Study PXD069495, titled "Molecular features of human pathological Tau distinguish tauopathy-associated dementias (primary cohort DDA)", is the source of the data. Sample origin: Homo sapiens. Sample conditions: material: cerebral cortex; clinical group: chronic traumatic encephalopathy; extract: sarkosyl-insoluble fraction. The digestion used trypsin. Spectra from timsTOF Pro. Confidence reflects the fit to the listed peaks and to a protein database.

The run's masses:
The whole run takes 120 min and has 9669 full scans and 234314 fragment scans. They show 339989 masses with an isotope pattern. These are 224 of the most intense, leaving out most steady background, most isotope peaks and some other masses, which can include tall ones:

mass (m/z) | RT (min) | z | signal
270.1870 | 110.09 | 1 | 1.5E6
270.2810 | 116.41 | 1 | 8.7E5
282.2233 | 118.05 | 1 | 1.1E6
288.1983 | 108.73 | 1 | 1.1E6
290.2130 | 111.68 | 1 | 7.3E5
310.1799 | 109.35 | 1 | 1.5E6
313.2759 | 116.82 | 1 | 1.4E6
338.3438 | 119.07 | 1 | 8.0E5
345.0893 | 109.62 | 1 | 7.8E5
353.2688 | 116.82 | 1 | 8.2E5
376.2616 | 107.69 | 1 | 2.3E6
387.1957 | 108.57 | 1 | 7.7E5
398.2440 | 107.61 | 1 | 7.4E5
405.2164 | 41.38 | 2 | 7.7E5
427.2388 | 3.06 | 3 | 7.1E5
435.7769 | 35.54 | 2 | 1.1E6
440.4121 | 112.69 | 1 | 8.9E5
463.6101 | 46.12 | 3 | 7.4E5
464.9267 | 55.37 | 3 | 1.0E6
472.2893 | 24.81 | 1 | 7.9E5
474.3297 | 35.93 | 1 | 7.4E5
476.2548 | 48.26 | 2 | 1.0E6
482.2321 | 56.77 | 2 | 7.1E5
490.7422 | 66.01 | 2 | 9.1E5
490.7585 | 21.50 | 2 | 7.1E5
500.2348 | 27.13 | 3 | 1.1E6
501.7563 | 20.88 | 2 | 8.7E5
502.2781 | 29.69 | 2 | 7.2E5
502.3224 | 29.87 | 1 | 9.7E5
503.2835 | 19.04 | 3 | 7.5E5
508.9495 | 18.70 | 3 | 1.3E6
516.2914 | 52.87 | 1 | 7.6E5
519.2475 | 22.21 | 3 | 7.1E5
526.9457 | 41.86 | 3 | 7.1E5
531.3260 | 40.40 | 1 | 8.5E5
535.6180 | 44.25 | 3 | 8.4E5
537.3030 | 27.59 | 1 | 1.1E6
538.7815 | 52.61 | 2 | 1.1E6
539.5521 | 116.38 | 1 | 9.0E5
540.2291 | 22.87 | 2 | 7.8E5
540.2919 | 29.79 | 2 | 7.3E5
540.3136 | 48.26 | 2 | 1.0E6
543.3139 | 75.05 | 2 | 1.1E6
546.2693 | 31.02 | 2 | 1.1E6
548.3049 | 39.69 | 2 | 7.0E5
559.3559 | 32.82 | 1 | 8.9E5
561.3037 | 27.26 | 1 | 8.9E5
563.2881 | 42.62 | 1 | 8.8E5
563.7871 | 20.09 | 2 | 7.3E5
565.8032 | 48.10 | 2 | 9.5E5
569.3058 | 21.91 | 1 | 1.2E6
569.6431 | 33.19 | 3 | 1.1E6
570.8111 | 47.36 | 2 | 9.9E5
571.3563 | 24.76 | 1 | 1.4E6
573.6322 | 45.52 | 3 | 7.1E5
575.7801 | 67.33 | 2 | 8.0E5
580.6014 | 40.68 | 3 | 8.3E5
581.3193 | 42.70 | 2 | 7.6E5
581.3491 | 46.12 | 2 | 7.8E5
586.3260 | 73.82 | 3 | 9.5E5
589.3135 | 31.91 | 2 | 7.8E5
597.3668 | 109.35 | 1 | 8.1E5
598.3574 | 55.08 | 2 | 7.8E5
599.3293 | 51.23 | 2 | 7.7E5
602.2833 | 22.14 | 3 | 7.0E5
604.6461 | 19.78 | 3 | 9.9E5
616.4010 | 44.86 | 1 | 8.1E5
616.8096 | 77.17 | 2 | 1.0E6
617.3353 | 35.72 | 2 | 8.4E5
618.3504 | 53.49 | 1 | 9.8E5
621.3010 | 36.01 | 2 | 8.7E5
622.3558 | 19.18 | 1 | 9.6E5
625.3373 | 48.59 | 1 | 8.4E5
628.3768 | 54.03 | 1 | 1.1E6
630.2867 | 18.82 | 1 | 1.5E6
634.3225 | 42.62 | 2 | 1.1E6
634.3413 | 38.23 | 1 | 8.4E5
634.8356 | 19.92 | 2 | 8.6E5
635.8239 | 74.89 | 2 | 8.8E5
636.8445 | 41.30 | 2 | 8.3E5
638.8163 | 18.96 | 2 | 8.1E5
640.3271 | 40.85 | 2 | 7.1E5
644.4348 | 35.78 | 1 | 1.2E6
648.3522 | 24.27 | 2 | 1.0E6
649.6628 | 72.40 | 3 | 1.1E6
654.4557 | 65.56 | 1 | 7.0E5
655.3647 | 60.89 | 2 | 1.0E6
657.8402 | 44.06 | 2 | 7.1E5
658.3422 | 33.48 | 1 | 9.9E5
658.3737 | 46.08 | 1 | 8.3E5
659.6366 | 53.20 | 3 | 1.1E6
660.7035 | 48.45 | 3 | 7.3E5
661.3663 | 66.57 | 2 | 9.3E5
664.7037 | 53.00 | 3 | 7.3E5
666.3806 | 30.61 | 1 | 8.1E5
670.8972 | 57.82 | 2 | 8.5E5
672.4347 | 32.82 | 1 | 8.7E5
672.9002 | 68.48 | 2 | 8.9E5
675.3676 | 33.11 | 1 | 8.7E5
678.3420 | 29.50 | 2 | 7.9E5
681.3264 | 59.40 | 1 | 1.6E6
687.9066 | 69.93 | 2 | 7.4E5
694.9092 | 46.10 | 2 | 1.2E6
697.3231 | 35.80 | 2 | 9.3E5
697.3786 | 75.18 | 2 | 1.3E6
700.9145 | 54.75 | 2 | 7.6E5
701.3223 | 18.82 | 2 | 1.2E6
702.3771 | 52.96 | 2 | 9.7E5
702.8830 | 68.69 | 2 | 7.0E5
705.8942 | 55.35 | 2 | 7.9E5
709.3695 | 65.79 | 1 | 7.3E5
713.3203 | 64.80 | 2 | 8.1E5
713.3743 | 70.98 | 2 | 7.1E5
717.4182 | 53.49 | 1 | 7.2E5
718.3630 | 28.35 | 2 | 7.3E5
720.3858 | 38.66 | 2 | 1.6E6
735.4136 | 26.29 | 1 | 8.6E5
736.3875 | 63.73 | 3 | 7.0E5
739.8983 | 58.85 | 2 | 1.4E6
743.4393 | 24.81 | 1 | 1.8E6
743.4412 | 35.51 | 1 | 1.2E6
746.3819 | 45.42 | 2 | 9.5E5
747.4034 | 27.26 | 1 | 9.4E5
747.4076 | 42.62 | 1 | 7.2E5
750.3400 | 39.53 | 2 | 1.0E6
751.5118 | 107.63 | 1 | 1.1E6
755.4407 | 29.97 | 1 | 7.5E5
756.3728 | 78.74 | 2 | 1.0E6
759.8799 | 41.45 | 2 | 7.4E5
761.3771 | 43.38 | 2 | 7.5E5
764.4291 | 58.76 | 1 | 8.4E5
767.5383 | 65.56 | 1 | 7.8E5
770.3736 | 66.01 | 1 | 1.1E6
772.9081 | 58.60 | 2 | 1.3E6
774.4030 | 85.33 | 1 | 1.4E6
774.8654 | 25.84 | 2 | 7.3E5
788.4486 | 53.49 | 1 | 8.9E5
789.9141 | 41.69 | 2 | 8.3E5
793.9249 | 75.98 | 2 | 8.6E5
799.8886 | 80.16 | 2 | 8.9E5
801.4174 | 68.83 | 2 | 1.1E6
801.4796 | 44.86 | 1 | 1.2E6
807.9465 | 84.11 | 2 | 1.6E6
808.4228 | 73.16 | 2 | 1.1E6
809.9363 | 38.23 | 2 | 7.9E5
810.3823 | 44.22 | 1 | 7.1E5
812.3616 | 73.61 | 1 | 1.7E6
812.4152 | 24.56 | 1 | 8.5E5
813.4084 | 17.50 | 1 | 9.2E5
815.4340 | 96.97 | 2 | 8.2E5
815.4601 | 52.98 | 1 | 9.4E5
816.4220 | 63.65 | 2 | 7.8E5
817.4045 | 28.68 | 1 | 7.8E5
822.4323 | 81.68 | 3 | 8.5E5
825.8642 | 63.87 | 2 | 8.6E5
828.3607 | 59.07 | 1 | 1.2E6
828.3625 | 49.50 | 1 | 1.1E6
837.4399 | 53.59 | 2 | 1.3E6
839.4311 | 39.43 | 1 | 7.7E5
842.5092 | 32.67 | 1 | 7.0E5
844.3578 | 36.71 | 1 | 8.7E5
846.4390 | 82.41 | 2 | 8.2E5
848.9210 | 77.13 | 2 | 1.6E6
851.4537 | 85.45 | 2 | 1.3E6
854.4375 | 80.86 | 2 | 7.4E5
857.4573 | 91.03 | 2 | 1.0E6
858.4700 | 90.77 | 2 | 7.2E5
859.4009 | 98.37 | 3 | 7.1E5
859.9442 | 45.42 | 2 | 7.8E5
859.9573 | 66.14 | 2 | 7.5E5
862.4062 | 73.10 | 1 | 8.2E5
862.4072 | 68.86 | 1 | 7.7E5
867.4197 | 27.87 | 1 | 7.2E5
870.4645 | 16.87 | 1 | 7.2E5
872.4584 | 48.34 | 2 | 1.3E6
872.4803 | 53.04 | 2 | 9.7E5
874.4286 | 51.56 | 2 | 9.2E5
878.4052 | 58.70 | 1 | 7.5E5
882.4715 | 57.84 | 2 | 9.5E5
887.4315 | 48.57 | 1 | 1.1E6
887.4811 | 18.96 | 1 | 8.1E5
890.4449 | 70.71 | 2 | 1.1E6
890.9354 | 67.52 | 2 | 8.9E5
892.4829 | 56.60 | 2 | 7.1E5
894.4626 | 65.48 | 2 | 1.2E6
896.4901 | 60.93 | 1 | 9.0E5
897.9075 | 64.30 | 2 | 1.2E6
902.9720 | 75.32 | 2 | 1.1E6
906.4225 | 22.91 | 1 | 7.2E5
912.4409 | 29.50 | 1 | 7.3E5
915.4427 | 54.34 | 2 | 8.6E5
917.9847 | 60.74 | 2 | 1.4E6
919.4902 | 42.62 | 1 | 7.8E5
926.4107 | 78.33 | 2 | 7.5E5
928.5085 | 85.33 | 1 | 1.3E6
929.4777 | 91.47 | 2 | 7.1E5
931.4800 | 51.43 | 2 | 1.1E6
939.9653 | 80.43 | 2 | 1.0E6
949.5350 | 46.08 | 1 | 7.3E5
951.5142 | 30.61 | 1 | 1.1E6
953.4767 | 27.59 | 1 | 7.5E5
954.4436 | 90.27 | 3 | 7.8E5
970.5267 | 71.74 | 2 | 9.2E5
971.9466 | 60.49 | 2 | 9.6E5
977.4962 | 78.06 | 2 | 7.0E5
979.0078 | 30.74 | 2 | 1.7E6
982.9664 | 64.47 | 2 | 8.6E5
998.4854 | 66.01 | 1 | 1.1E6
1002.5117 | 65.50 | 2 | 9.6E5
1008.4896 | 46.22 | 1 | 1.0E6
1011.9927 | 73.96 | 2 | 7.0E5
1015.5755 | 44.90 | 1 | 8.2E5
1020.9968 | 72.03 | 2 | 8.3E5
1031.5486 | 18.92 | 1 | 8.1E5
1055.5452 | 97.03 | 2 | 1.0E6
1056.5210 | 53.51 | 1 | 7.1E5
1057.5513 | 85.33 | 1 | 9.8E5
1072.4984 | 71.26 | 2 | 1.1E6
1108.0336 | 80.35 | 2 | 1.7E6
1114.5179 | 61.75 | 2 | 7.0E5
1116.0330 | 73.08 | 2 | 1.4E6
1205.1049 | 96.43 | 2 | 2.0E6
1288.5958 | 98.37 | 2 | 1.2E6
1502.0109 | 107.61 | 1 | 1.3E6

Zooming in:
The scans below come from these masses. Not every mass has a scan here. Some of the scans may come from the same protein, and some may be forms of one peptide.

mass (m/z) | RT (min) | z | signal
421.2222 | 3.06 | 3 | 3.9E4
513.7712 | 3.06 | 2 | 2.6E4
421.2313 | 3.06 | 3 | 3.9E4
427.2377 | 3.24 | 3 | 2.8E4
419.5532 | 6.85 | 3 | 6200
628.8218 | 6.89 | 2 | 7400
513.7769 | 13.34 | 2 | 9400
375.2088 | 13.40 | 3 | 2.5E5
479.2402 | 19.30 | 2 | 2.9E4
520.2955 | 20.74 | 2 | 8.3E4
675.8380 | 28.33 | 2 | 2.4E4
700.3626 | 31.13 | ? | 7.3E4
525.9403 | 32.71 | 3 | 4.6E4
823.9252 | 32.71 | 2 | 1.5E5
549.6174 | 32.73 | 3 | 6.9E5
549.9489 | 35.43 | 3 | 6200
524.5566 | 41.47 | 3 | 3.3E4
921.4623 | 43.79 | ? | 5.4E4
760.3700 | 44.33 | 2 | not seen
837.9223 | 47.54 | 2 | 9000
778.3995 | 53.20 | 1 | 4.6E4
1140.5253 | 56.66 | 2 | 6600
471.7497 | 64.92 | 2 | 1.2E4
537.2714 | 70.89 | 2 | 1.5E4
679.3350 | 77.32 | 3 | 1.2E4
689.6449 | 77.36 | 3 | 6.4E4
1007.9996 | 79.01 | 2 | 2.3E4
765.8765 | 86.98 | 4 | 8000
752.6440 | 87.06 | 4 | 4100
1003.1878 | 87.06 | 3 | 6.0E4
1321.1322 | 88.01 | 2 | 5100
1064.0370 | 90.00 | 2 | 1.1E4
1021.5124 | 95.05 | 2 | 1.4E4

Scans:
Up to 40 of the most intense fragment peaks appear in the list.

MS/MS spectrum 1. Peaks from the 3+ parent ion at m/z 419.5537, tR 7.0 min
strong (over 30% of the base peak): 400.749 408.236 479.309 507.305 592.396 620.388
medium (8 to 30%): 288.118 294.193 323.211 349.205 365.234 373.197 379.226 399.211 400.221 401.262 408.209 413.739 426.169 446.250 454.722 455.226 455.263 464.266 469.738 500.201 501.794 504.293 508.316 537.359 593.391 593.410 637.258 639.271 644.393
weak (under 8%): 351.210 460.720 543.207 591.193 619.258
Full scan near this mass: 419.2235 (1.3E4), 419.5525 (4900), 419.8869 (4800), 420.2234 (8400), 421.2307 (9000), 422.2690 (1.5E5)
What it could be: {"RPPGVLHC[Trioxidation]TTK": 0.90}
Source protein: 2',3'-cyclic-nucleotide 3'-phosphodiesterase (CNP, P09543)
Assigned peaks:
mz,ion
349.205,y_3
351.210,b_3
379.226,b_7^2+
408.236,b_4
454.722,b_8^2+
455.226,b_8^2+ iso1
479.309,a_5
500.201,y_4
504.293,internal PGVLH
507.305,b_5
619.258,y_5-H2O
620.388,b_6
637.258,y_5

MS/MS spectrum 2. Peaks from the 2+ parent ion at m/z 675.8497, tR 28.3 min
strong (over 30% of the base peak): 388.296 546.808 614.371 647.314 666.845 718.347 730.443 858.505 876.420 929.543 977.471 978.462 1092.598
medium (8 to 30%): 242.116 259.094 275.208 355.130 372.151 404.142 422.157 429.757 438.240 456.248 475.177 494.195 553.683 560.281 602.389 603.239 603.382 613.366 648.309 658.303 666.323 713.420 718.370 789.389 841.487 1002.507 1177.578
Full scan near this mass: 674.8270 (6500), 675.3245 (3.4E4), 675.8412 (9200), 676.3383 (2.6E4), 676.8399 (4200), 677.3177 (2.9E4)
What it could be: {"EEYAQQDVLKK": 0.99}
Source protein: 2',3'-cyclic-nucleotide 3'-phosphodiesterase (CNP, P09543)
Assigned peaks:
mz,ion
259.094,b_2
275.208,y_2
372.151,internal QQD
388.296,y_3
404.142,b_3-H2O
422.157,b_3
429.757,y_7^2+
456.248,internal QDVL
546.808,y_9^2+
602.389,y_5
603.239,b_5-H2O
666.845,precursor-H2O^2+
713.420,y_6-NH3
730.443,y_6
841.487,y_7-NH3
858.505,y_7
929.543,y_8
1092.598,y_9

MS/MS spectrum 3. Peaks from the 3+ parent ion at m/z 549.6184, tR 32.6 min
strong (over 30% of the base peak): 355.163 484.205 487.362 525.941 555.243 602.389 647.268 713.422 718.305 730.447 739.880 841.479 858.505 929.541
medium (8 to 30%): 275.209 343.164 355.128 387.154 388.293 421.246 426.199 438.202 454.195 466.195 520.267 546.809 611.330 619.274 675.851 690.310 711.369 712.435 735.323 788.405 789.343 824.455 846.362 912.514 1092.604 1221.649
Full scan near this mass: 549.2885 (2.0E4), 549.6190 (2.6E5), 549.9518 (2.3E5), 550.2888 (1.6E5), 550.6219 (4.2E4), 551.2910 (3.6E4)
Against scan 2, this peptide measures about 296.15 Da heavier. Shared peaks include scan 2's y_2, y_3, y_5, y_6, y_7, y_8, y_9 and y_9^2+. Moved by the same mass: that scan's b_2 to 555.243 (b_6 here), b_3 to 718.305 (b_7 here).
What it could be: {"APGAEEYAQQDVLKK": 0.99}
Source protein: 2',3'-cyclic-nucleotide 3'-phosphodiesterase (CNP, P09543)
Assigned peaks:
mz,ion
275.209,y_2
343.164,internal QDV
355.163,internal PGAE
387.154,internal GAEE
388.293,y_3
421.246,y_7-NH3^2+
426.199,b_5
484.205,internal PGAEE
487.362,y_4
525.941,y_14^3+
546.809,y_9^2+
555.243,b_6
602.389,y_5
611.330,y_10^2+
647.268,internal PGAEEY
675.851,y_11^2+
690.310,a_7
711.369,y_12^2+
712.435,y_6-H2O
713.422,y_6-NH3
718.305,b_7
730.447,y_6
739.880,y_13^2+
788.405,y_14^2+
789.343,b_8
841.479,y_7-NH3
858.505,y_7
912.514,y_8-NH3
929.541,y_8
1092.604,y_9
1221.649,y_10

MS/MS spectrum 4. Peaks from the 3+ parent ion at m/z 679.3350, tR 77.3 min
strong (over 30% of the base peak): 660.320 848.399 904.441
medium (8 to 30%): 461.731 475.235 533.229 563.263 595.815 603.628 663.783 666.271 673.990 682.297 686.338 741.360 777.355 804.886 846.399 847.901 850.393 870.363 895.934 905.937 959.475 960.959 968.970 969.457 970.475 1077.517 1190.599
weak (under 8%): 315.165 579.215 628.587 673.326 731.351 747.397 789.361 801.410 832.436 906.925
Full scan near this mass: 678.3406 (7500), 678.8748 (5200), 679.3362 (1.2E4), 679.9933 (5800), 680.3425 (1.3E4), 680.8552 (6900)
What it could be: {"VELSEQQLQLWPSDVDK + a sodium ion in place of a proton (+21.982 Da) (site open)": 0.40}
Source protein: 2',3'-cyclic-nucleotide 3'-phosphodiesterase (CNP, P09543), if the peptide is right
Assigned peaks:
mz,ion
563.263,y_5
660.320,y_6
673.326,precursor-H2O^3+
846.399,y_7
847.901,y_14^2+
895.934,y_15-NH3^2+
904.441,y_15^2+
959.475,y_8
968.970,y_16^2+
1077.517,b_9
1190.599,b_10

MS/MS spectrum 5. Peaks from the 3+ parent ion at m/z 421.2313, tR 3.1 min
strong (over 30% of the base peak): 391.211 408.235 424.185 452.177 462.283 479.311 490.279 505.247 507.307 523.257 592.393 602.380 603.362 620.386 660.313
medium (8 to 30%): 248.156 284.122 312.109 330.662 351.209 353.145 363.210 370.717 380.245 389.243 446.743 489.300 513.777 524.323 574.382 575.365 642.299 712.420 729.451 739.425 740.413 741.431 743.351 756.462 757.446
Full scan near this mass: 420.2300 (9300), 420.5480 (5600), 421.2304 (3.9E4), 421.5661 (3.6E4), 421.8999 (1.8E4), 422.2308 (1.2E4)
Compared with scan 1, the neutral mass is about 5.03 Da heavier. Recurring here: that scan's b_3, b_4, b_5 and b_6. Moved by the same mass: scan 1's y_4 to 505.247, y_5 to 642.299.
What it could be: {"RPPGVLHC[Propionamide]T[Dehydrated]TK": 0.50, "RPPGVLHC[Propionamide]TT[Dehydrated]K": 0.20}
The site of the modification is ambiguous.
Source protein: 2',3'-cyclic-nucleotide 3'-phosphodiesterase (CNP, P09543), if the peptide is right
Assigned peaks (top candidate):
mz,ion
248.156,y_2
351.209,b_3
370.717,b_7-NH3^2+
391.211,b_4-NH3
408.235,b_4
479.311,a_5
489.300,b_5-H2O
490.279,b_5-NH3
505.247,y_4
507.307,b_5
592.393,a_6
602.380,b_6-H2O
603.362,b_6-NH3
620.386,b_6
642.299,y_5
729.451,a_7
739.425,b_7-H2O
740.413,b_7-NH3
757.446,b_7

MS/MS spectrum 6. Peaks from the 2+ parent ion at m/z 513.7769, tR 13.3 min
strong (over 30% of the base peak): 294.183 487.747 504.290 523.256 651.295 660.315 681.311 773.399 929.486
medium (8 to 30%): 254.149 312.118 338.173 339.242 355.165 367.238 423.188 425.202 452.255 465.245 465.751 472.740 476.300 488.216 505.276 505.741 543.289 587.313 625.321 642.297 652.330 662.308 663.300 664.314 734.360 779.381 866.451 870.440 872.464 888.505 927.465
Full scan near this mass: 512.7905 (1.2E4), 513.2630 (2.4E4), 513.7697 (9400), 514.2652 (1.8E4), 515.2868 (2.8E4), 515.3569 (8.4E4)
What it could be: {"PGVLHC[Propionamide]TTK": 0.99}
Source protein: 2',3'-cyclic-nucleotide 3'-phosphodiesterase (CNP, P09543)
Assigned peaks:
mz,ion
254.149,b_3
367.238,b_4
465.245,y_8^2+
476.300,a_5
504.290,b_5
523.256,y_4
642.297,y_5-H2O
660.315,y_5
773.399,y_6
779.381,b_7
872.464,y_7
929.486,y_8

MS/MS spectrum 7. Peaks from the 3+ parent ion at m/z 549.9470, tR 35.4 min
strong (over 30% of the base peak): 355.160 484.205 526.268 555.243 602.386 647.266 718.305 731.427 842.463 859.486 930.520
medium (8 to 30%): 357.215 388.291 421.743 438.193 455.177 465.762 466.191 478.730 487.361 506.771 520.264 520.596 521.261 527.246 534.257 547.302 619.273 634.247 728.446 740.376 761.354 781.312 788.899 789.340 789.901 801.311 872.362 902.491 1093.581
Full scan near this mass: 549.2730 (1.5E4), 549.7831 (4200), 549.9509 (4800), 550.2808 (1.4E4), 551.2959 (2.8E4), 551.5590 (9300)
Against scan 3, the neutral mass is about 0.99 Da heavier. Recurring here: scan 3's b_6, b_7, b_8, y_3, y_4 and y_5. Shifted by that mass, divided by the ion's charge: scan 3's y_6 to 731.427, y_7 to 859.486, y_8 to 930.520, y_9 to 1093.581, y_9^2+ to 547.302.
What it could be: {"APGAEEYAQQ[Deamidated]DVLKK": 0.98}
Source protein: 2',3'-cyclic-nucleotide 3'-phosphodiesterase (CNP, P09543)
Assigned peaks:
mz,ion
355.160,internal PGAE
357.215,y_6-H2O^2+
388.291,y_3
421.743,y_7-NH3^2+
465.762,y_8^2+
484.205,internal PGAEE
487.361,y_4
526.268,y_14^3+
527.246,a_6
547.302,y_9^2+
555.243,b_6
602.386,y_5
647.266,internal PGAEEY
718.305,b_7
731.427,y_6
740.376,y_13^2+
788.899,y_14^2+
789.340,b_8
842.463,y_7-NH3
859.486,y_7
930.520,y_8
1093.581,y_9

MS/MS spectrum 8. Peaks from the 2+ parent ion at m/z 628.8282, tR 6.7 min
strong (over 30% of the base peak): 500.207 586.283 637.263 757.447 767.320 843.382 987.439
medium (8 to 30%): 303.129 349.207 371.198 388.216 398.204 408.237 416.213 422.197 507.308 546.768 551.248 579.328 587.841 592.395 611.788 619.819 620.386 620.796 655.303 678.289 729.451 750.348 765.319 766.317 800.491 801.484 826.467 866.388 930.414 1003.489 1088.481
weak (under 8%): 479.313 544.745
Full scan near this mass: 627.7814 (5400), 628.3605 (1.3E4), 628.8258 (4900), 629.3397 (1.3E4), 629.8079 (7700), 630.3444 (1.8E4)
Same neutral mass as scan 1, at another charge and at about the same time. Recurring here: scan 1's b_4, b_5, b_6, y_3, y_4 and y_5.
What it could be: {"RPPGVLHC[Trioxidation]TTK": 0.90}
Source protein: 2',3'-cyclic-nucleotide 3'-phosphodiesterase (CNP, P09543)
Assigned peaks:
mz,ion
349.207,y_3
408.237,b_4
416.213,y_7-H2O^2+
479.313,a_5
500.207,y_4
507.308,b_5
546.768,b_10-H2O^2+
592.395,a_6
619.819,precursor-H2O^2+
620.386,b_6
637.263,y_5
729.451,a_7
750.348,y_6
757.447,b_7
1003.489,y_9

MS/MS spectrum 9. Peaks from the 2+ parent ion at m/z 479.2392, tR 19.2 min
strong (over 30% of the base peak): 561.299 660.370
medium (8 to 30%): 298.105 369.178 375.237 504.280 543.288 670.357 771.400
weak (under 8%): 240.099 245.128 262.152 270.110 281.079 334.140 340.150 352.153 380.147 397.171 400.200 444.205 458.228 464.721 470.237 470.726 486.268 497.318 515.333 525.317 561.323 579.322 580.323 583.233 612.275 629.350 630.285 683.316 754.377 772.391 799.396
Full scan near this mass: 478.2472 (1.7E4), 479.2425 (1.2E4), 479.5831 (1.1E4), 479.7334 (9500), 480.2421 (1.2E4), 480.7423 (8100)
What it could be: {"GEE[Dehydrated]VGELSR": 0.85}
Source protein: 2',3'-cyclic-nucleotide 3'-phosphodiesterase (CNP, P09543)
Assigned peaks:
mz,ion
245.128,y_2-NH3
262.152,y_2
270.110,a_3
298.105,b_3
340.150,internal EE[Dehydrated]V
369.178,a_4
375.237,y_3
397.171,b_4
470.237,precursor-H2O^2+
470.726,precursor-NH3^2+
486.268,y_4-H2O
504.280,y_4
543.288,y_5-H2O
561.299,y_5
583.233,b_6
660.370,y_6
754.377,y_7-NH3
771.400,y_7

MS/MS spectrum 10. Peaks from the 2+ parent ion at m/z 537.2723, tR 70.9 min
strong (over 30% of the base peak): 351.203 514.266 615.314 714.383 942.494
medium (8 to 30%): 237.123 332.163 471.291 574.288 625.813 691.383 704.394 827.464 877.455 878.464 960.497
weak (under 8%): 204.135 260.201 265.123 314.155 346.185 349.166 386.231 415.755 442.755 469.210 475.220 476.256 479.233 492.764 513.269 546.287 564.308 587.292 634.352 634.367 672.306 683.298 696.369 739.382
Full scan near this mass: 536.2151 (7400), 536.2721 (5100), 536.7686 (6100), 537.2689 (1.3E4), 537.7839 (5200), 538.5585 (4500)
What it could be: {"MDLVTYFGK": 0.99}
Source protein: 2',3'-cyclic-nucleotide 3'-phosphodiesterase (CNP, P09543)
Assigned peaks:
mz,ion
204.135,y_2
332.163,a_3
351.203,y_3
469.210,internal TYFG
514.266,y_4
615.314,y_5
696.369,y_6-H2O
714.383,y_6
827.464,y_7
942.494,y_8

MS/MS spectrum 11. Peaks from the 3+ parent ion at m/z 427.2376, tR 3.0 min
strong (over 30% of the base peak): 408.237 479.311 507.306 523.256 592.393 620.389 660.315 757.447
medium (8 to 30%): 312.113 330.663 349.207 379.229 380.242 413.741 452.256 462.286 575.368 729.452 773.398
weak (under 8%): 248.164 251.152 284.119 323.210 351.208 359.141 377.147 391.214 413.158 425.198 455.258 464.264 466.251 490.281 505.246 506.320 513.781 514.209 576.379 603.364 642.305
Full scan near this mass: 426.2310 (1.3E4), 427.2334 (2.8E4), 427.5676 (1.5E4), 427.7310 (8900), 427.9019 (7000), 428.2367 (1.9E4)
Against scan 8, the neutral mass is about 23.05 Da heavier. The peaks in common include that scan's b_4, b_5, b_6, b_7 and y_3. Moved by the same mass: that scan's y_4 to 523.256, y_5 to 660.315, y_6 to 773.398.
What it could be: {"RPPGVLHC[Propionamide]TTK": 0.99}
Source protein: 2',3'-cyclic-nucleotide 3'-phosphodiesterase (CNP, P09543)
Assigned peaks:
mz,ion
248.164,y_2
251.152,internal LH
284.119,internal HC[Propionamide]-CO
312.113,internal HC[Propionamide]
330.663,y_5^2+
349.207,y_3
359.141,internal C[Propionamide]TT-H2O
377.147,internal C[Propionamide]TT
379.229,b_7^2+
380.242,a_4
391.214,b_4-NH3
408.237,b_4
413.158,internal HC[Propionamide]T
425.198,internal LHC[Propionamide]
466.251,b_8^2+
479.311,a_5
490.281,b_5-NH3
505.246,y_4-H2O
507.306,b_5
513.781,y_9^2+
514.209,internal HC[Propionamide]TT
523.256,y_4
592.393,a_6
603.364,b_6-NH3
620.389,b_6
642.305,y_5-H2O
660.315,y_5
729.452,a_7
757.447,b_7
773.398,y_6

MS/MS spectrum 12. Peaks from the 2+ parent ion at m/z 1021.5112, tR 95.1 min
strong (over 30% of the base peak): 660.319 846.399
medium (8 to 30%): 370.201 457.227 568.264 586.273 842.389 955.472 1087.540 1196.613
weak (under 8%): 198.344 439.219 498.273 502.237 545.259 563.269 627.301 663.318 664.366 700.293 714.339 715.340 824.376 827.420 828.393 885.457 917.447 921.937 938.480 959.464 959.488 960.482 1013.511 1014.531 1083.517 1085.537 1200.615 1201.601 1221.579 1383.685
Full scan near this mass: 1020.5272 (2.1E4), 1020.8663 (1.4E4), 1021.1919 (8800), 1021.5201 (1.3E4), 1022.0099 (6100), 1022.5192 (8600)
What it could be: {"[Formyl]-VELSEQQLQLWPSDVDK": 0.90}
Source protein: 2',3'-cyclic-nucleotide 3'-phosphodiesterase (CNP, P09543)
Assigned peaks:
mz,ion
370.201,b_3
439.219,b_4-H2O
457.227,b_4
545.259,y_5-H2O
563.269,y_5
568.264,b_5-H2O
586.273,b_5
660.319,y_6
714.339,b_6
824.376,b_7-H2O
828.393,y_7-H2O
842.389,b_7
846.399,y_7
955.472,b_8
959.488,y_8
1083.517,b_9
1087.540,y_9
1196.613,b_10
1200.615,y_10

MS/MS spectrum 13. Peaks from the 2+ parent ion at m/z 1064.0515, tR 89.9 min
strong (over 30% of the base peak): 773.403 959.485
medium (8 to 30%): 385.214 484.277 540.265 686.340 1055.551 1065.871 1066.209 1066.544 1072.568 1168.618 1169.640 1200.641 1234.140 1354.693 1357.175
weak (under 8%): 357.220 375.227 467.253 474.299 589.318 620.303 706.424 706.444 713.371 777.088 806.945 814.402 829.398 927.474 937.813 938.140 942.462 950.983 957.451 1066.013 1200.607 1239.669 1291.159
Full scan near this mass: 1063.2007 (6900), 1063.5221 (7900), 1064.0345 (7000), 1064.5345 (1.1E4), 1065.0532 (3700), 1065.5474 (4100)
What it could be: {"VELSEQQLQLWPSDVDKL": 0.99}
Source protein: 2',3'-cyclic-nucleotide 3'-phosphodiesterase (CNP, P09543)
Assigned peaks:
mz,ion
375.227,y_3
474.299,y_4
540.265,b_5-H2O
589.318,y_5
686.340,b_6
773.403,y_7
814.402,b_7
927.474,b_8
942.462,y_8-NH3
959.485,y_8
1055.551,b_9
1072.568,y_9
1168.618,b_10
1200.641,y_10
1354.693,b_11

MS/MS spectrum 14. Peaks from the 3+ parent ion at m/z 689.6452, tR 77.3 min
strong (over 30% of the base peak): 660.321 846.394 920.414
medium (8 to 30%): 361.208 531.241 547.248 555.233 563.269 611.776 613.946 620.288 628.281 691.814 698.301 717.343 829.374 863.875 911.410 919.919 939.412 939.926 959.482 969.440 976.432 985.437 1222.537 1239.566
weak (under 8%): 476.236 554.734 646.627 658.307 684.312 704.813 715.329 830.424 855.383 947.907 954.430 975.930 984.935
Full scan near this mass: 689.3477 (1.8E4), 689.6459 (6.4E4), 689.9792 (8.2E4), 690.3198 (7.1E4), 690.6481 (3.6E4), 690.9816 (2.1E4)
What it could be: {"VELSEQQLQLWPSDVDK, carrying an iron(III) ion in place of three protons (+52.911 Da) at an undetermined site": 0.40}
Source protein: 2',3'-cyclic-nucleotide 3'-phosphodiesterase (CNP, P09543), if the peptide is right
Assigned peaks:
mz,ion
361.208,y_3
476.236,y_4
563.269,y_5
660.321,y_6
829.374,y_7-NH3
846.394,y_7
919.919,y_15^2+
920.414,y_15^2+ iso1
959.482,y_8
975.930,y_16-NH3^2+
976.432,y_16-NH3^2+ iso1

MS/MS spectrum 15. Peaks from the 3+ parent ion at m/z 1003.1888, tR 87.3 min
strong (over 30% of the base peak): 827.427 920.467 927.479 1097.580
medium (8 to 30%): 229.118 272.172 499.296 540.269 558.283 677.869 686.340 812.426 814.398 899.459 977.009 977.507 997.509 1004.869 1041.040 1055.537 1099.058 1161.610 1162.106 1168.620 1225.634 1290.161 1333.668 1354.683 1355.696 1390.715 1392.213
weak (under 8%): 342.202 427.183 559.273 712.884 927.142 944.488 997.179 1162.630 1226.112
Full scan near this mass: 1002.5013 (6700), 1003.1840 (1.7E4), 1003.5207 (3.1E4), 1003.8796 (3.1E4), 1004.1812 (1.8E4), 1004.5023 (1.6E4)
Relative to scan 13, the neutral mass is about 880.46 Da heavier. The peaks in common include scan 13's b_6, b_7, b_8, b_9 and b_10.
What it could be: {"VELSEQQLQLWPSDVDKLSPTDNLPR": 0.99}
Source protein: 2',3'-cyclic-nucleotide 3'-phosphodiesterase (CNP, P09543)
Assigned peaks:
mz,ion
229.118,b_2
272.172,y_2
342.202,b_3
499.296,y_4
540.269,b_5-H2O
558.283,b_5
677.869,y_12^2+
686.340,b_6
812.426,y_7
814.398,b_7
827.427,y_15^2+
899.459,y_8
920.467,y_16^2+
927.142,y_24^3+
927.479,b_8
977.009,y_17^2+
997.179,precursor-H2O^3+
997.509,precursor-NH3^3+
1041.040,y_18^2+
1055.537,b_9
1097.580,y_19^2+
1161.610,y_20^2+
1162.106,y_20^2+ iso1
1168.620,b_10
1225.634,y_21^2+
1290.161,y_22^2+
1333.668,y_23^2+

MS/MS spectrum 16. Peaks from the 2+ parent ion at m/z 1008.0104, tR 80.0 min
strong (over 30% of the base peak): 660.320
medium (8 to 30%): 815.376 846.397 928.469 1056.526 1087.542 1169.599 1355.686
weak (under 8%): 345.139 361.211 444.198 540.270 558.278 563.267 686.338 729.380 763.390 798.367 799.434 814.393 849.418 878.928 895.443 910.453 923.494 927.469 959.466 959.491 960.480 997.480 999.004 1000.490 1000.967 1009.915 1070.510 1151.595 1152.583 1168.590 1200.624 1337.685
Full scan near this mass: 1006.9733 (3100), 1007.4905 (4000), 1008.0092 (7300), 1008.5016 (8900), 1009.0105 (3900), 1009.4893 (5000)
Relative to scan 12, the neutral mass is about 27.00 Da lighter. Shared peaks include scan 12's y_5, y_6, y_7, y_8, y_9 and y_10. Shifted by that mass: scan 12's b_7 to 815.376, b_8 to 928.469, b_9 to 1056.526, b_10 to 1169.599.
What it could be: {"VELSEQQ[Deamidated]LQLWPSDVDK": 0.90, "VELSEQ[Deamidated]QLQLWPSDVDK": 0.05}
The site of the modification is ambiguous.
Source protein: 2',3'-cyclic-nucleotide 3'-phosphodiesterase (CNP, P09543)
Assigned peaks (top candidate):
mz,ion
345.139,internal SEQ
361.211,y_3
540.270,b_5-H2O
558.278,b_5
563.267,y_5
660.320,y_6
686.338,b_6
729.380,y_12^2+
798.367,b_7-NH3
815.376,b_7
846.397,y_7
910.453,b_8-H2O
928.469,b_8
959.491,y_8
999.004,precursor-H2O^2+
1056.526,b_9
1070.510,y_9-NH3
1087.542,y_9
1151.595,b_10-H2O
1152.583,b_10-NH3
1169.599,b_10
1200.624,y_10
1337.685,b_11-H2O
1355.686,b_11

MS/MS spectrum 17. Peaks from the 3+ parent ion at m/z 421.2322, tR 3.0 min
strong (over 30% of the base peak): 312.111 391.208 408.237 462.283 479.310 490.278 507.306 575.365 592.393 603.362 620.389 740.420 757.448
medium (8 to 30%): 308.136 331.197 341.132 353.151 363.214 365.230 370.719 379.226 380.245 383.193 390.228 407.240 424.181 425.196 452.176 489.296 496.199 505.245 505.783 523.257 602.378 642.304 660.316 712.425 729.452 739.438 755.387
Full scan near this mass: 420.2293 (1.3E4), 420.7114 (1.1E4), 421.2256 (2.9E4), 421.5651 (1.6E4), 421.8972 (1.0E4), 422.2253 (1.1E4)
What it could be: {"RPPGVLHC[Propionamide]T[Dehydrated]TK": 0.45, "RPPGVLHC[Propionamide]TT[Dehydrated]K": 0.45}
The site of the modification is ambiguous.
Source protein: 2',3'-cyclic-nucleotide 3'-phosphodiesterase (CNP, P09543)
Assigned peaks (top candidate):
mz,ion
312.111,internal HC[Propionamide]
331.197,y_3
379.226,b_7^2+
390.228,b_4-H2O
391.208,b_4-NH3
407.240,internal GVLH
408.237,b_4
425.196,internal LHC[Propionamide]
479.310,a_5
489.296,b_5-H2O
490.278,b_5-NH3
496.199,internal HC[Propionamide]T[Dehydrated]T
505.245,y_4
507.306,b_5
592.393,a_6
602.378,b_6-H2O
603.362,b_6-NH3
620.389,b_6
642.304,y_5
729.452,a_7
739.438,b_7-H2O
740.420,b_7-NH3
755.387,y_6
757.448,b_7

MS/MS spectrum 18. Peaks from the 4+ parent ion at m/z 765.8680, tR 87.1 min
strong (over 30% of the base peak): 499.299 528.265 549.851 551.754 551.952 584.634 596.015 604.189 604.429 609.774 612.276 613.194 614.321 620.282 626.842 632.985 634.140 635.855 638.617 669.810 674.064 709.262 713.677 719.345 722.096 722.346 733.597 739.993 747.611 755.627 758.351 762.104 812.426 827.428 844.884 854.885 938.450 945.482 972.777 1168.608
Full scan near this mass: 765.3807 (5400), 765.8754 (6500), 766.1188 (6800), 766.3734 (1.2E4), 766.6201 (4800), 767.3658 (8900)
What it could be: unknown

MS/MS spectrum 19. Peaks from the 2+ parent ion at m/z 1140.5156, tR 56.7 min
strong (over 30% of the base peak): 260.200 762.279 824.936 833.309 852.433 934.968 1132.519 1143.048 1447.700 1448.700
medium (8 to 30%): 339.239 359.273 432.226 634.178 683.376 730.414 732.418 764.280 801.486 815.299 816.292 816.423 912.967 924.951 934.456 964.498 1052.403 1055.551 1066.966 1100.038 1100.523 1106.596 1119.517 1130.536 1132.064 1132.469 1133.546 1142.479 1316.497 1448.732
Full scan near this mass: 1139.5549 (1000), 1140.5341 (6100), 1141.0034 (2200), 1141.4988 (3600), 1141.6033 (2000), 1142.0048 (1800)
What it could be: {"FC[Trioxidation]DYGKAPGAEEYAQQDVLK": 0.35}
Source protein: 2',3'-cyclic-nucleotide 3'-phosphodiesterase (CNP, P09543), if the peptide is right
Assigned peaks:
mz,ion
260.200,y_2
634.178,b_5
730.414,y_6
762.279,b_6
815.299,b_7-H2O
816.292,b_7-NH3
833.309,b_7
852.433,y_16^2+
924.951,y_17-H2O^2+
964.498,y_8
1066.966,y_19^2+
1316.497,b_12
1447.700,y_13
1448.700,y_13 iso1

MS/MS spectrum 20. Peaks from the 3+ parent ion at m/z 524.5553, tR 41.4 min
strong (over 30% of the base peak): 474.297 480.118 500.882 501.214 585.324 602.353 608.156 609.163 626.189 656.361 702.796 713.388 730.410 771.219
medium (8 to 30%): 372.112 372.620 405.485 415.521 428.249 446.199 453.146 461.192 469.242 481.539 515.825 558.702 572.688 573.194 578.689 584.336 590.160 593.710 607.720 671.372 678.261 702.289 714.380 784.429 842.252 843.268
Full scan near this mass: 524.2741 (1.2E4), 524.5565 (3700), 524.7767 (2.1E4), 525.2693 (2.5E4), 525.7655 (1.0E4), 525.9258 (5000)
What it could be: {"APGAEEYAQQDVLK + an iron(III) ion in place of three protons (+52.911 Da) (site open)": 0.40}
Source protein: 2',3'-cyclic-nucleotide 3'-phosphodiesterase (CNP, P09543), if the peptide is right
Assigned peaks:
mz,ion
474.297,y_4
500.882,y_13^3+
501.214,y_13^3+ iso1
584.336,y_5-H2O
585.324,y_5-NH3
602.353,y_5
608.156,b_6
702.289,y_12^2+
713.388,y_6-NH3
730.410,y_6
771.219,b_7
784.429,y_7-NH3
842.252,b_8

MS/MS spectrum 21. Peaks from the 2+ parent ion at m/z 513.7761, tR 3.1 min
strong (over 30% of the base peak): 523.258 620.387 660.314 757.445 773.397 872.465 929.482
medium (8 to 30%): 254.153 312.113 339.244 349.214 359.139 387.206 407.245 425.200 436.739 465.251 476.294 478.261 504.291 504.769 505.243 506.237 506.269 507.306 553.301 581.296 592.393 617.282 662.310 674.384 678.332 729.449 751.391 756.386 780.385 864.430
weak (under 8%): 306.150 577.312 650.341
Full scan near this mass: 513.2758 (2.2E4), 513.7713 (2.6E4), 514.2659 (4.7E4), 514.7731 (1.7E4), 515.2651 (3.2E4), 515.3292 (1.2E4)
The same precursor as scan 6, but 10 min earlier. The peaks in common include that scan's b_3, b_5, y_4, y_5, y_6, y_7, y_8 and y_8^2+.
What it could be: {"PGVLHC[Propionamide]TTK": 0.99}
Source protein: 2',3'-cyclic-nucleotide 3'-phosphodiesterase (CNP, P09543)
Assigned peaks:
mz,ion
254.153,b_3
312.113,internal HC[Propionamide]
349.214,y_3
387.206,y_6^2+
407.245,internal GVLH
425.200,internal LHC[Propionamide]
436.739,y_7^2+
465.251,y_8^2+
504.291,b_5
504.769,precursor-H2O^2+
505.243,y_4-H2O
506.237,y_4-NH3
523.258,y_4
660.314,y_5
678.332,b_6
756.386,y_6-NH3
773.397,y_6
872.465,y_7
929.482,y_8

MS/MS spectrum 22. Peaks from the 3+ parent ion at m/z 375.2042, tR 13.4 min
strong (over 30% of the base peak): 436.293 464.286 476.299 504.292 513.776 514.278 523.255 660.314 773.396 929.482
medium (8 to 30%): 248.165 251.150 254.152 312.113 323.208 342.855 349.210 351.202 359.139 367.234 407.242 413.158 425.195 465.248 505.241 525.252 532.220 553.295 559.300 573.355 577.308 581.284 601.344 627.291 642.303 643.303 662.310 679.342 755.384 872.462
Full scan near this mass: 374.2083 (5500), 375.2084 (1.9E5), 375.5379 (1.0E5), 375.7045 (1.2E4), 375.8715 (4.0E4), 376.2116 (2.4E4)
Relative to scan 6, the neutral mass is about 97.05 Da heavier. Recurring here: that scan's y_4, y_5, y_6, y_7, y_8 and y_8^2+. Moved by the same mass: that scan's b_3 to 351.202 (b_4 here), b_4 to 464.286 (b_5 here), b_5 to 601.344 (b_6 here).
What it could be: {"PPGVLHC[Propionamide]TTK": 0.99}
Source protein: 2',3'-cyclic-nucleotide 3'-phosphodiesterase (CNP, P09543)
Assigned peaks:
mz,ion
248.165,y_2
251.150,internal LH
254.152,internal PGV
312.113,internal HC[Propionamide]
323.208,a_4
349.210,y_3
351.202,b_4
367.234,internal PGVL
407.242,internal GVLH
413.158,internal HC[Propionamide]T
425.195,internal LHC[Propionamide]
436.293,a_5
464.286,b_5
465.248,y_8^2+
504.292,internal PGVLH
505.241,y_4-H2O
513.776,y_9^2+
514.278,y_9^2+ iso1
523.255,y_4
601.344,b_6
642.303,y_5-H2O
660.314,y_5
755.384,y_6-H2O
773.396,y_6
872.462,y_7
929.482,y_8

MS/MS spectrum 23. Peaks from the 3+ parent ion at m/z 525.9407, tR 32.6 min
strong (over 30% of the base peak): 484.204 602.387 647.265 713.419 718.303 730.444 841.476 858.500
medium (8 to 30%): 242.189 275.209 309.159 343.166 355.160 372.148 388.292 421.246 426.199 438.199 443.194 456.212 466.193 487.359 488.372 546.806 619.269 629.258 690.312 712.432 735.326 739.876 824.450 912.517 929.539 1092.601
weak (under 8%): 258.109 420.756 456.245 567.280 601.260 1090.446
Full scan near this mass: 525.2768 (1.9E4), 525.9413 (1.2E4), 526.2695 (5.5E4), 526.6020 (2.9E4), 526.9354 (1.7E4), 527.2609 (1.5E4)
Against scan 3, the neutral mass is about 71.03 Da lighter. The two peak together, so the shorter may have broken off the longer in the ion source. Recurring here: scan 3's y_4, y_5, y_6, y_7, y_8, y_9, y_9^2+ and y_13^2+. Moved by the same mass: scan 3's b_5 to 355.160 (b_4 here), b_6 to 484.204 (b_5 here), b_7 to 647.265 (b_6 here), b_8 to 718.303 (b_7 here).
What it could be: {"PGAEEYAQQDVLKK": 0.99}
Source protein: 2',3'-cyclic-nucleotide 3'-phosphodiesterase (CNP, P09543)
Assigned peaks:
mz,ion
258.109,internal GAE
275.209,y_2
355.160,b_4
372.148,internal QQD
388.292,y_3
421.246,y_7-NH3^2+
456.212,a_5
456.245,internal QDVL
466.193,b_5-H2O
484.204,b_5
487.359,y_4
546.806,y_9^2+
602.387,y_5
619.269,a_6
629.258,b_6-H2O
647.265,b_6
690.312,a_7
712.432,y_6-H2O
713.419,y_6-NH3
718.303,b_7
730.444,y_6
739.876,y_13^2+
841.476,y_7-NH3
858.500,y_7
912.517,y_8-NH3
929.539,y_8
1092.601,y_9

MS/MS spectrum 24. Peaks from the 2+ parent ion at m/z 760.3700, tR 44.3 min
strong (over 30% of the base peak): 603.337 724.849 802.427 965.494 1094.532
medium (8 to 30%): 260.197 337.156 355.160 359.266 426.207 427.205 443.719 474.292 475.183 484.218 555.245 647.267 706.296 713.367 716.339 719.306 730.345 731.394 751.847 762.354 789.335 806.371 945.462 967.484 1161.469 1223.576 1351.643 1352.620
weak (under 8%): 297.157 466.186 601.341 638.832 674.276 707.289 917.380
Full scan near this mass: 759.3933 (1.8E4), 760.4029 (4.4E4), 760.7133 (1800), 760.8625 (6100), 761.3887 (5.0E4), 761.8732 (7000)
Against scan 7, the neutral mass is about 128.09 Da lighter. The peaks in common include scan 7's b_6 and b_8. Moved by the same mass: scan 7's y_3 to 260.197 (y_2 here), y_4 to 359.266 (y_3 here), y_5 to 474.292 (y_4 here), y_6 to 603.337 (y_5 here), y_7 to 731.394 (y_6 here).
What it could be: {"APGAEEYAQQ[Deamidated]DVLK": 0.90, "APGAEEYAQ[Deamidated]QDVLK": 0.10}
The site of the modification is ambiguous.
Source protein: 2',3'-cyclic-nucleotide 3'-phosphodiesterase (CNP, P09543)
Assigned peaks (top candidate):
mz,ion
260.197,y_2
297.157,b_4
355.160,internal PGAE
359.266,y_3
474.292,y_4
555.245,b_6
603.337,y_5
647.267,internal PGAEEY
716.339,y_13-NH3^2+
724.849,y_13^2+
731.394,y_6
751.847,precursor-NH3^2+
789.335,b_8
802.427,y_7
965.494,y_8
1094.532,y_9
1161.469,b_11
1223.576,y_10
1351.643,y_12

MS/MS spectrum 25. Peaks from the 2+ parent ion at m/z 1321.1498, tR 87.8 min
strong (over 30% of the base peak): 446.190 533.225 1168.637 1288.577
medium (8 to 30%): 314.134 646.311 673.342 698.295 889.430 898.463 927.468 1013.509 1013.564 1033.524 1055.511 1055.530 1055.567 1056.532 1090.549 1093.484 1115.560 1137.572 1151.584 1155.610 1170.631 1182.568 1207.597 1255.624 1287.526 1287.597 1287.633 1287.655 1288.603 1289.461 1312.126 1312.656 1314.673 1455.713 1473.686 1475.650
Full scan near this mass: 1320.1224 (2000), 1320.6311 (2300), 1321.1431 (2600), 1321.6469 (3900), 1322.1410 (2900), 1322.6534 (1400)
Against scan 15, the neutral mass is about 366.26 Da lighter. The peaks in common include scan 15's b_8, b_9 and b_10.
What it could be: {"VELSEQQLQLWPSDVDKLSPTDN": 0.90}
Source protein: 2',3'-cyclic-nucleotide 3'-phosphodiesterase (CNP, P09543)
Assigned peaks:
mz,ion
314.134,internal PTD
446.190,y_4
533.225,y_5
646.311,y_6
889.430,y_8
927.468,b_8
1033.524,y_18-H2O^2+
1055.530,b_9
1056.532,b_9 iso1
1151.584,b_10-NH3
1168.637,b_10
1287.597,y_12
1312.126,precursor-H2O^2+
1312.656,precursor-NH3^2+
1473.686,y_13

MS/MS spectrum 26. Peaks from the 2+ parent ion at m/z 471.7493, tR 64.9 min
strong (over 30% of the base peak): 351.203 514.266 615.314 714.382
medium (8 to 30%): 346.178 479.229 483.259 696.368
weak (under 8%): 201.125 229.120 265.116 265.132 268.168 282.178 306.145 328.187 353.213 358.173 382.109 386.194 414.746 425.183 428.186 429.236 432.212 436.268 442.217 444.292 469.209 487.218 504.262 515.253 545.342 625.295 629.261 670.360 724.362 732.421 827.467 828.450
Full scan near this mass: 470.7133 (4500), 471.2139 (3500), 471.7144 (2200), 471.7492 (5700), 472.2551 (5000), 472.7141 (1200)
Relative to scan 10, this peptide measures about 131.05 Da lighter. Shared peaks include scan 10's y_3, y_4, y_5, y_6 and y_7.
What it could be: {"DLVTYFGK": 0.99}
Source protein: 2',3'-cyclic-nucleotide 3'-phosphodiesterase (CNP, P09543)
Assigned peaks:
mz,ion
201.125,a_2
229.120,b_2
265.116,internal TY
328.187,b_3
351.203,y_3
429.236,b_4
469.209,internal TYFG
514.266,y_4
615.314,y_5
696.368,y_6-H2O
714.382,y_6
827.467,y_7

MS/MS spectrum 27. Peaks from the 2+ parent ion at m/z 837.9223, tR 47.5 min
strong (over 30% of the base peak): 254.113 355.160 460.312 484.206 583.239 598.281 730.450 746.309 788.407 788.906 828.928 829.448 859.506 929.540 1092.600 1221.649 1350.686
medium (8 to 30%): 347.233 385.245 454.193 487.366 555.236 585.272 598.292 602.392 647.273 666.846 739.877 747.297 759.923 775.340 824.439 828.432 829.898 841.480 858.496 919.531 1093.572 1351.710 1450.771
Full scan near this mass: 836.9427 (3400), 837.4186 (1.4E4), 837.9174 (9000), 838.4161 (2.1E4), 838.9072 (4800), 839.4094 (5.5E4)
Relative to scan 3, this peptide measures about 28.00 Da heavier. The peaks in common include that scan's y_5, y_6, y_7, y_8, y_9, y_10, y_13^2+ and y_14^2+. Shifted by that mass: that scan's b_5 to 454.193, b_6 to 583.239, b_7 to 746.309.
What it could be: {"[Formyl]-APGAEEYAQQDVLKK": 0.90}
Source protein: 2',3'-cyclic-nucleotide 3'-phosphodiesterase (CNP, P09543)
Assigned peaks:
mz,ion
254.113,b_3
355.160,internal PGAE
454.193,b_5
484.206,internal PGAEE
487.366,y_4
583.239,b_6
602.392,y_5
666.846,y_11-H2O^2+
730.450,y_6
739.877,y_13^2+
746.309,b_7
788.407,y_14^2+
788.906,y_14^2+ iso1
828.928,precursor-H2O^2+
841.480,y_7-NH3
858.496,y_7
929.540,y_8
1092.600,y_9
1221.649,y_10
1350.686,y_11

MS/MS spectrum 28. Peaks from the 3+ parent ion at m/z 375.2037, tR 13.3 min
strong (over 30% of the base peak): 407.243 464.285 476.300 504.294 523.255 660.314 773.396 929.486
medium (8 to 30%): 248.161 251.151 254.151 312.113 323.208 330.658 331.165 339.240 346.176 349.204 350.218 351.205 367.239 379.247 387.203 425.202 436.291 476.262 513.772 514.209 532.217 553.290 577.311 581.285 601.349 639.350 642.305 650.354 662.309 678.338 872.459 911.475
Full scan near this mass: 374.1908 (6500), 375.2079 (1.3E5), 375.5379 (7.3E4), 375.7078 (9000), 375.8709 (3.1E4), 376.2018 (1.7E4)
The same precursor as scan 22 and at about the same time. Shared peaks include scan 22's y_2, y_3, y_4, y_5, y_6, y_7, y_8 and y_9^2+.
What it could be: {"PPGVLHC[Propionamide]TTK": 0.99}
Source protein: 2',3'-cyclic-nucleotide 3'-phosphodiesterase (CNP, P09543)
Assigned peaks:
mz,ion
248.161,y_2
251.151,internal LH
254.151,internal PGV
312.113,internal HC[Propionamide]
323.208,a_4
330.658,y_5^2+
349.204,y_3
350.218,internal VLH
351.205,b_4
387.203,y_6^2+
407.243,internal GVLH
436.291,a_5
464.285,b_5
504.294,internal PGVLH
513.772,y_9^2+
514.209,internal HC[Propionamide]TT
523.255,y_4
601.349,b_6
642.305,y_5-H2O
660.314,y_5
678.338,internal PGVLHC[Propionamide]
773.396,y_6
872.459,y_7
911.475,y_8-H2O
929.486,y_8

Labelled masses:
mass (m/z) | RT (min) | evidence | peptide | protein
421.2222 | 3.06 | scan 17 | RPPGVLHC[Propionamide]T[Dehydrated]TK (site uncertain) | CNP
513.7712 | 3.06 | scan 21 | PGVLHC[Propionamide]TTK | CNP
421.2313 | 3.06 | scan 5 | RPPGVLHC[Propionamide]T[Dehydrated]TK (uncertain) | CNP, if the peptide is right
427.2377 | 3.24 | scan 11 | RPPGVLHC[Propionamide]TTK | CNP
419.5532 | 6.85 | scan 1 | RPPGVLHC[Trioxidation]TTK | CNP
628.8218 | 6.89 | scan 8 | RPPGVLHC[Trioxidation]TTK | CNP
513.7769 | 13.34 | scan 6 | PGVLHC[Propionamide]TTK | CNP
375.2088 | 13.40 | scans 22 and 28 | PPGVLHC[Propionamide]TTK | CNP
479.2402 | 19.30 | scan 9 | GEE[Dehydrated]VGELSR | CNP
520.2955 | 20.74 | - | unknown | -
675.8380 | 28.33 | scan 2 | EEYAQQDVLKK | CNP
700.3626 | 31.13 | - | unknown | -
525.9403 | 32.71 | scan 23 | PGAEEYAQQDVLKK | CNP
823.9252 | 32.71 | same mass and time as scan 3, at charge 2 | APGAEEYAQQDVLKK | CNP
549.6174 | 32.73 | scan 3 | APGAEEYAQQDVLKK | CNP
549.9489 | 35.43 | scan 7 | APGAEEYAQQ[Deamidated]DVLKK | CNP
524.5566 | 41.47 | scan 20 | APGAEEYAQQDVLK, carrying an iron(III) ion in place of three protons (+52.911 Da) at an undetermined site (only a guess) | CNP, if the peptide is right
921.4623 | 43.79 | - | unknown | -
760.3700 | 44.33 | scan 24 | APGAEEYAQQ[Deamidated]DVLK (site uncertain) | CNP
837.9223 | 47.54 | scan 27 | [Formyl]-APGAEEYAQQDVLKK | CNP
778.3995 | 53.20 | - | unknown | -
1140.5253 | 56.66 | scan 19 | FC[Trioxidation]DYGKAPGAEEYAQQDVLK (only a guess) | CNP, if the peptide is right
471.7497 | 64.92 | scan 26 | DLVTYFGK | CNP
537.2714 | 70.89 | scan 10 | MDLVTYFGK | CNP
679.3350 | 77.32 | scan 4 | VELSEQQLQLWPSDVDK with a sodium ion in place of a proton (+21.982 Da); the site is not settled (only a guess) | CNP, if the peptide is right
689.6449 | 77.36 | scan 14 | VELSEQQLQLWPSDVDK, carrying an iron(III) ion in place of three protons (+52.911 Da) at an undetermined site (only a guess) | CNP, if the peptide is right
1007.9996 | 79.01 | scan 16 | VELSEQQ[Deamidated]LQLWPSDVDK (site uncertain) | CNP
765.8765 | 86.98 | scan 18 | unknown | -
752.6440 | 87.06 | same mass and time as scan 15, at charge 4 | VELSEQQLQLWPSDVDKLSPTDNLPR | CNP
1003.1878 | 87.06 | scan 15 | VELSEQQLQLWPSDVDKLSPTDNLPR | CNP
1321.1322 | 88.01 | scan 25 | VELSEQQLQLWPSDVDKLSPTDN | CNP
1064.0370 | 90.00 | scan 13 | VELSEQQLQLWPSDVDKL | CNP
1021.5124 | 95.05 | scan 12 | [Formyl]-VELSEQQLQLWPSDVDK | CNP

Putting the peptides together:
- Scans 1, 2, 3, 6, 7, 8, 9, 10, 11, 12, 13, 15, 16, 17, 21, 22, 23, 24, 25, 26, 27 and 28: 14 peptides of 2',3'-cyclic-nucleotide 3'-phosphodiesterase (CNP, P09543). These scans cover residues 236-255, 262-276, 300-325 and 361-369 of its 421 residues. Scans 4, 5, 14, 19 and 20 may belong here too.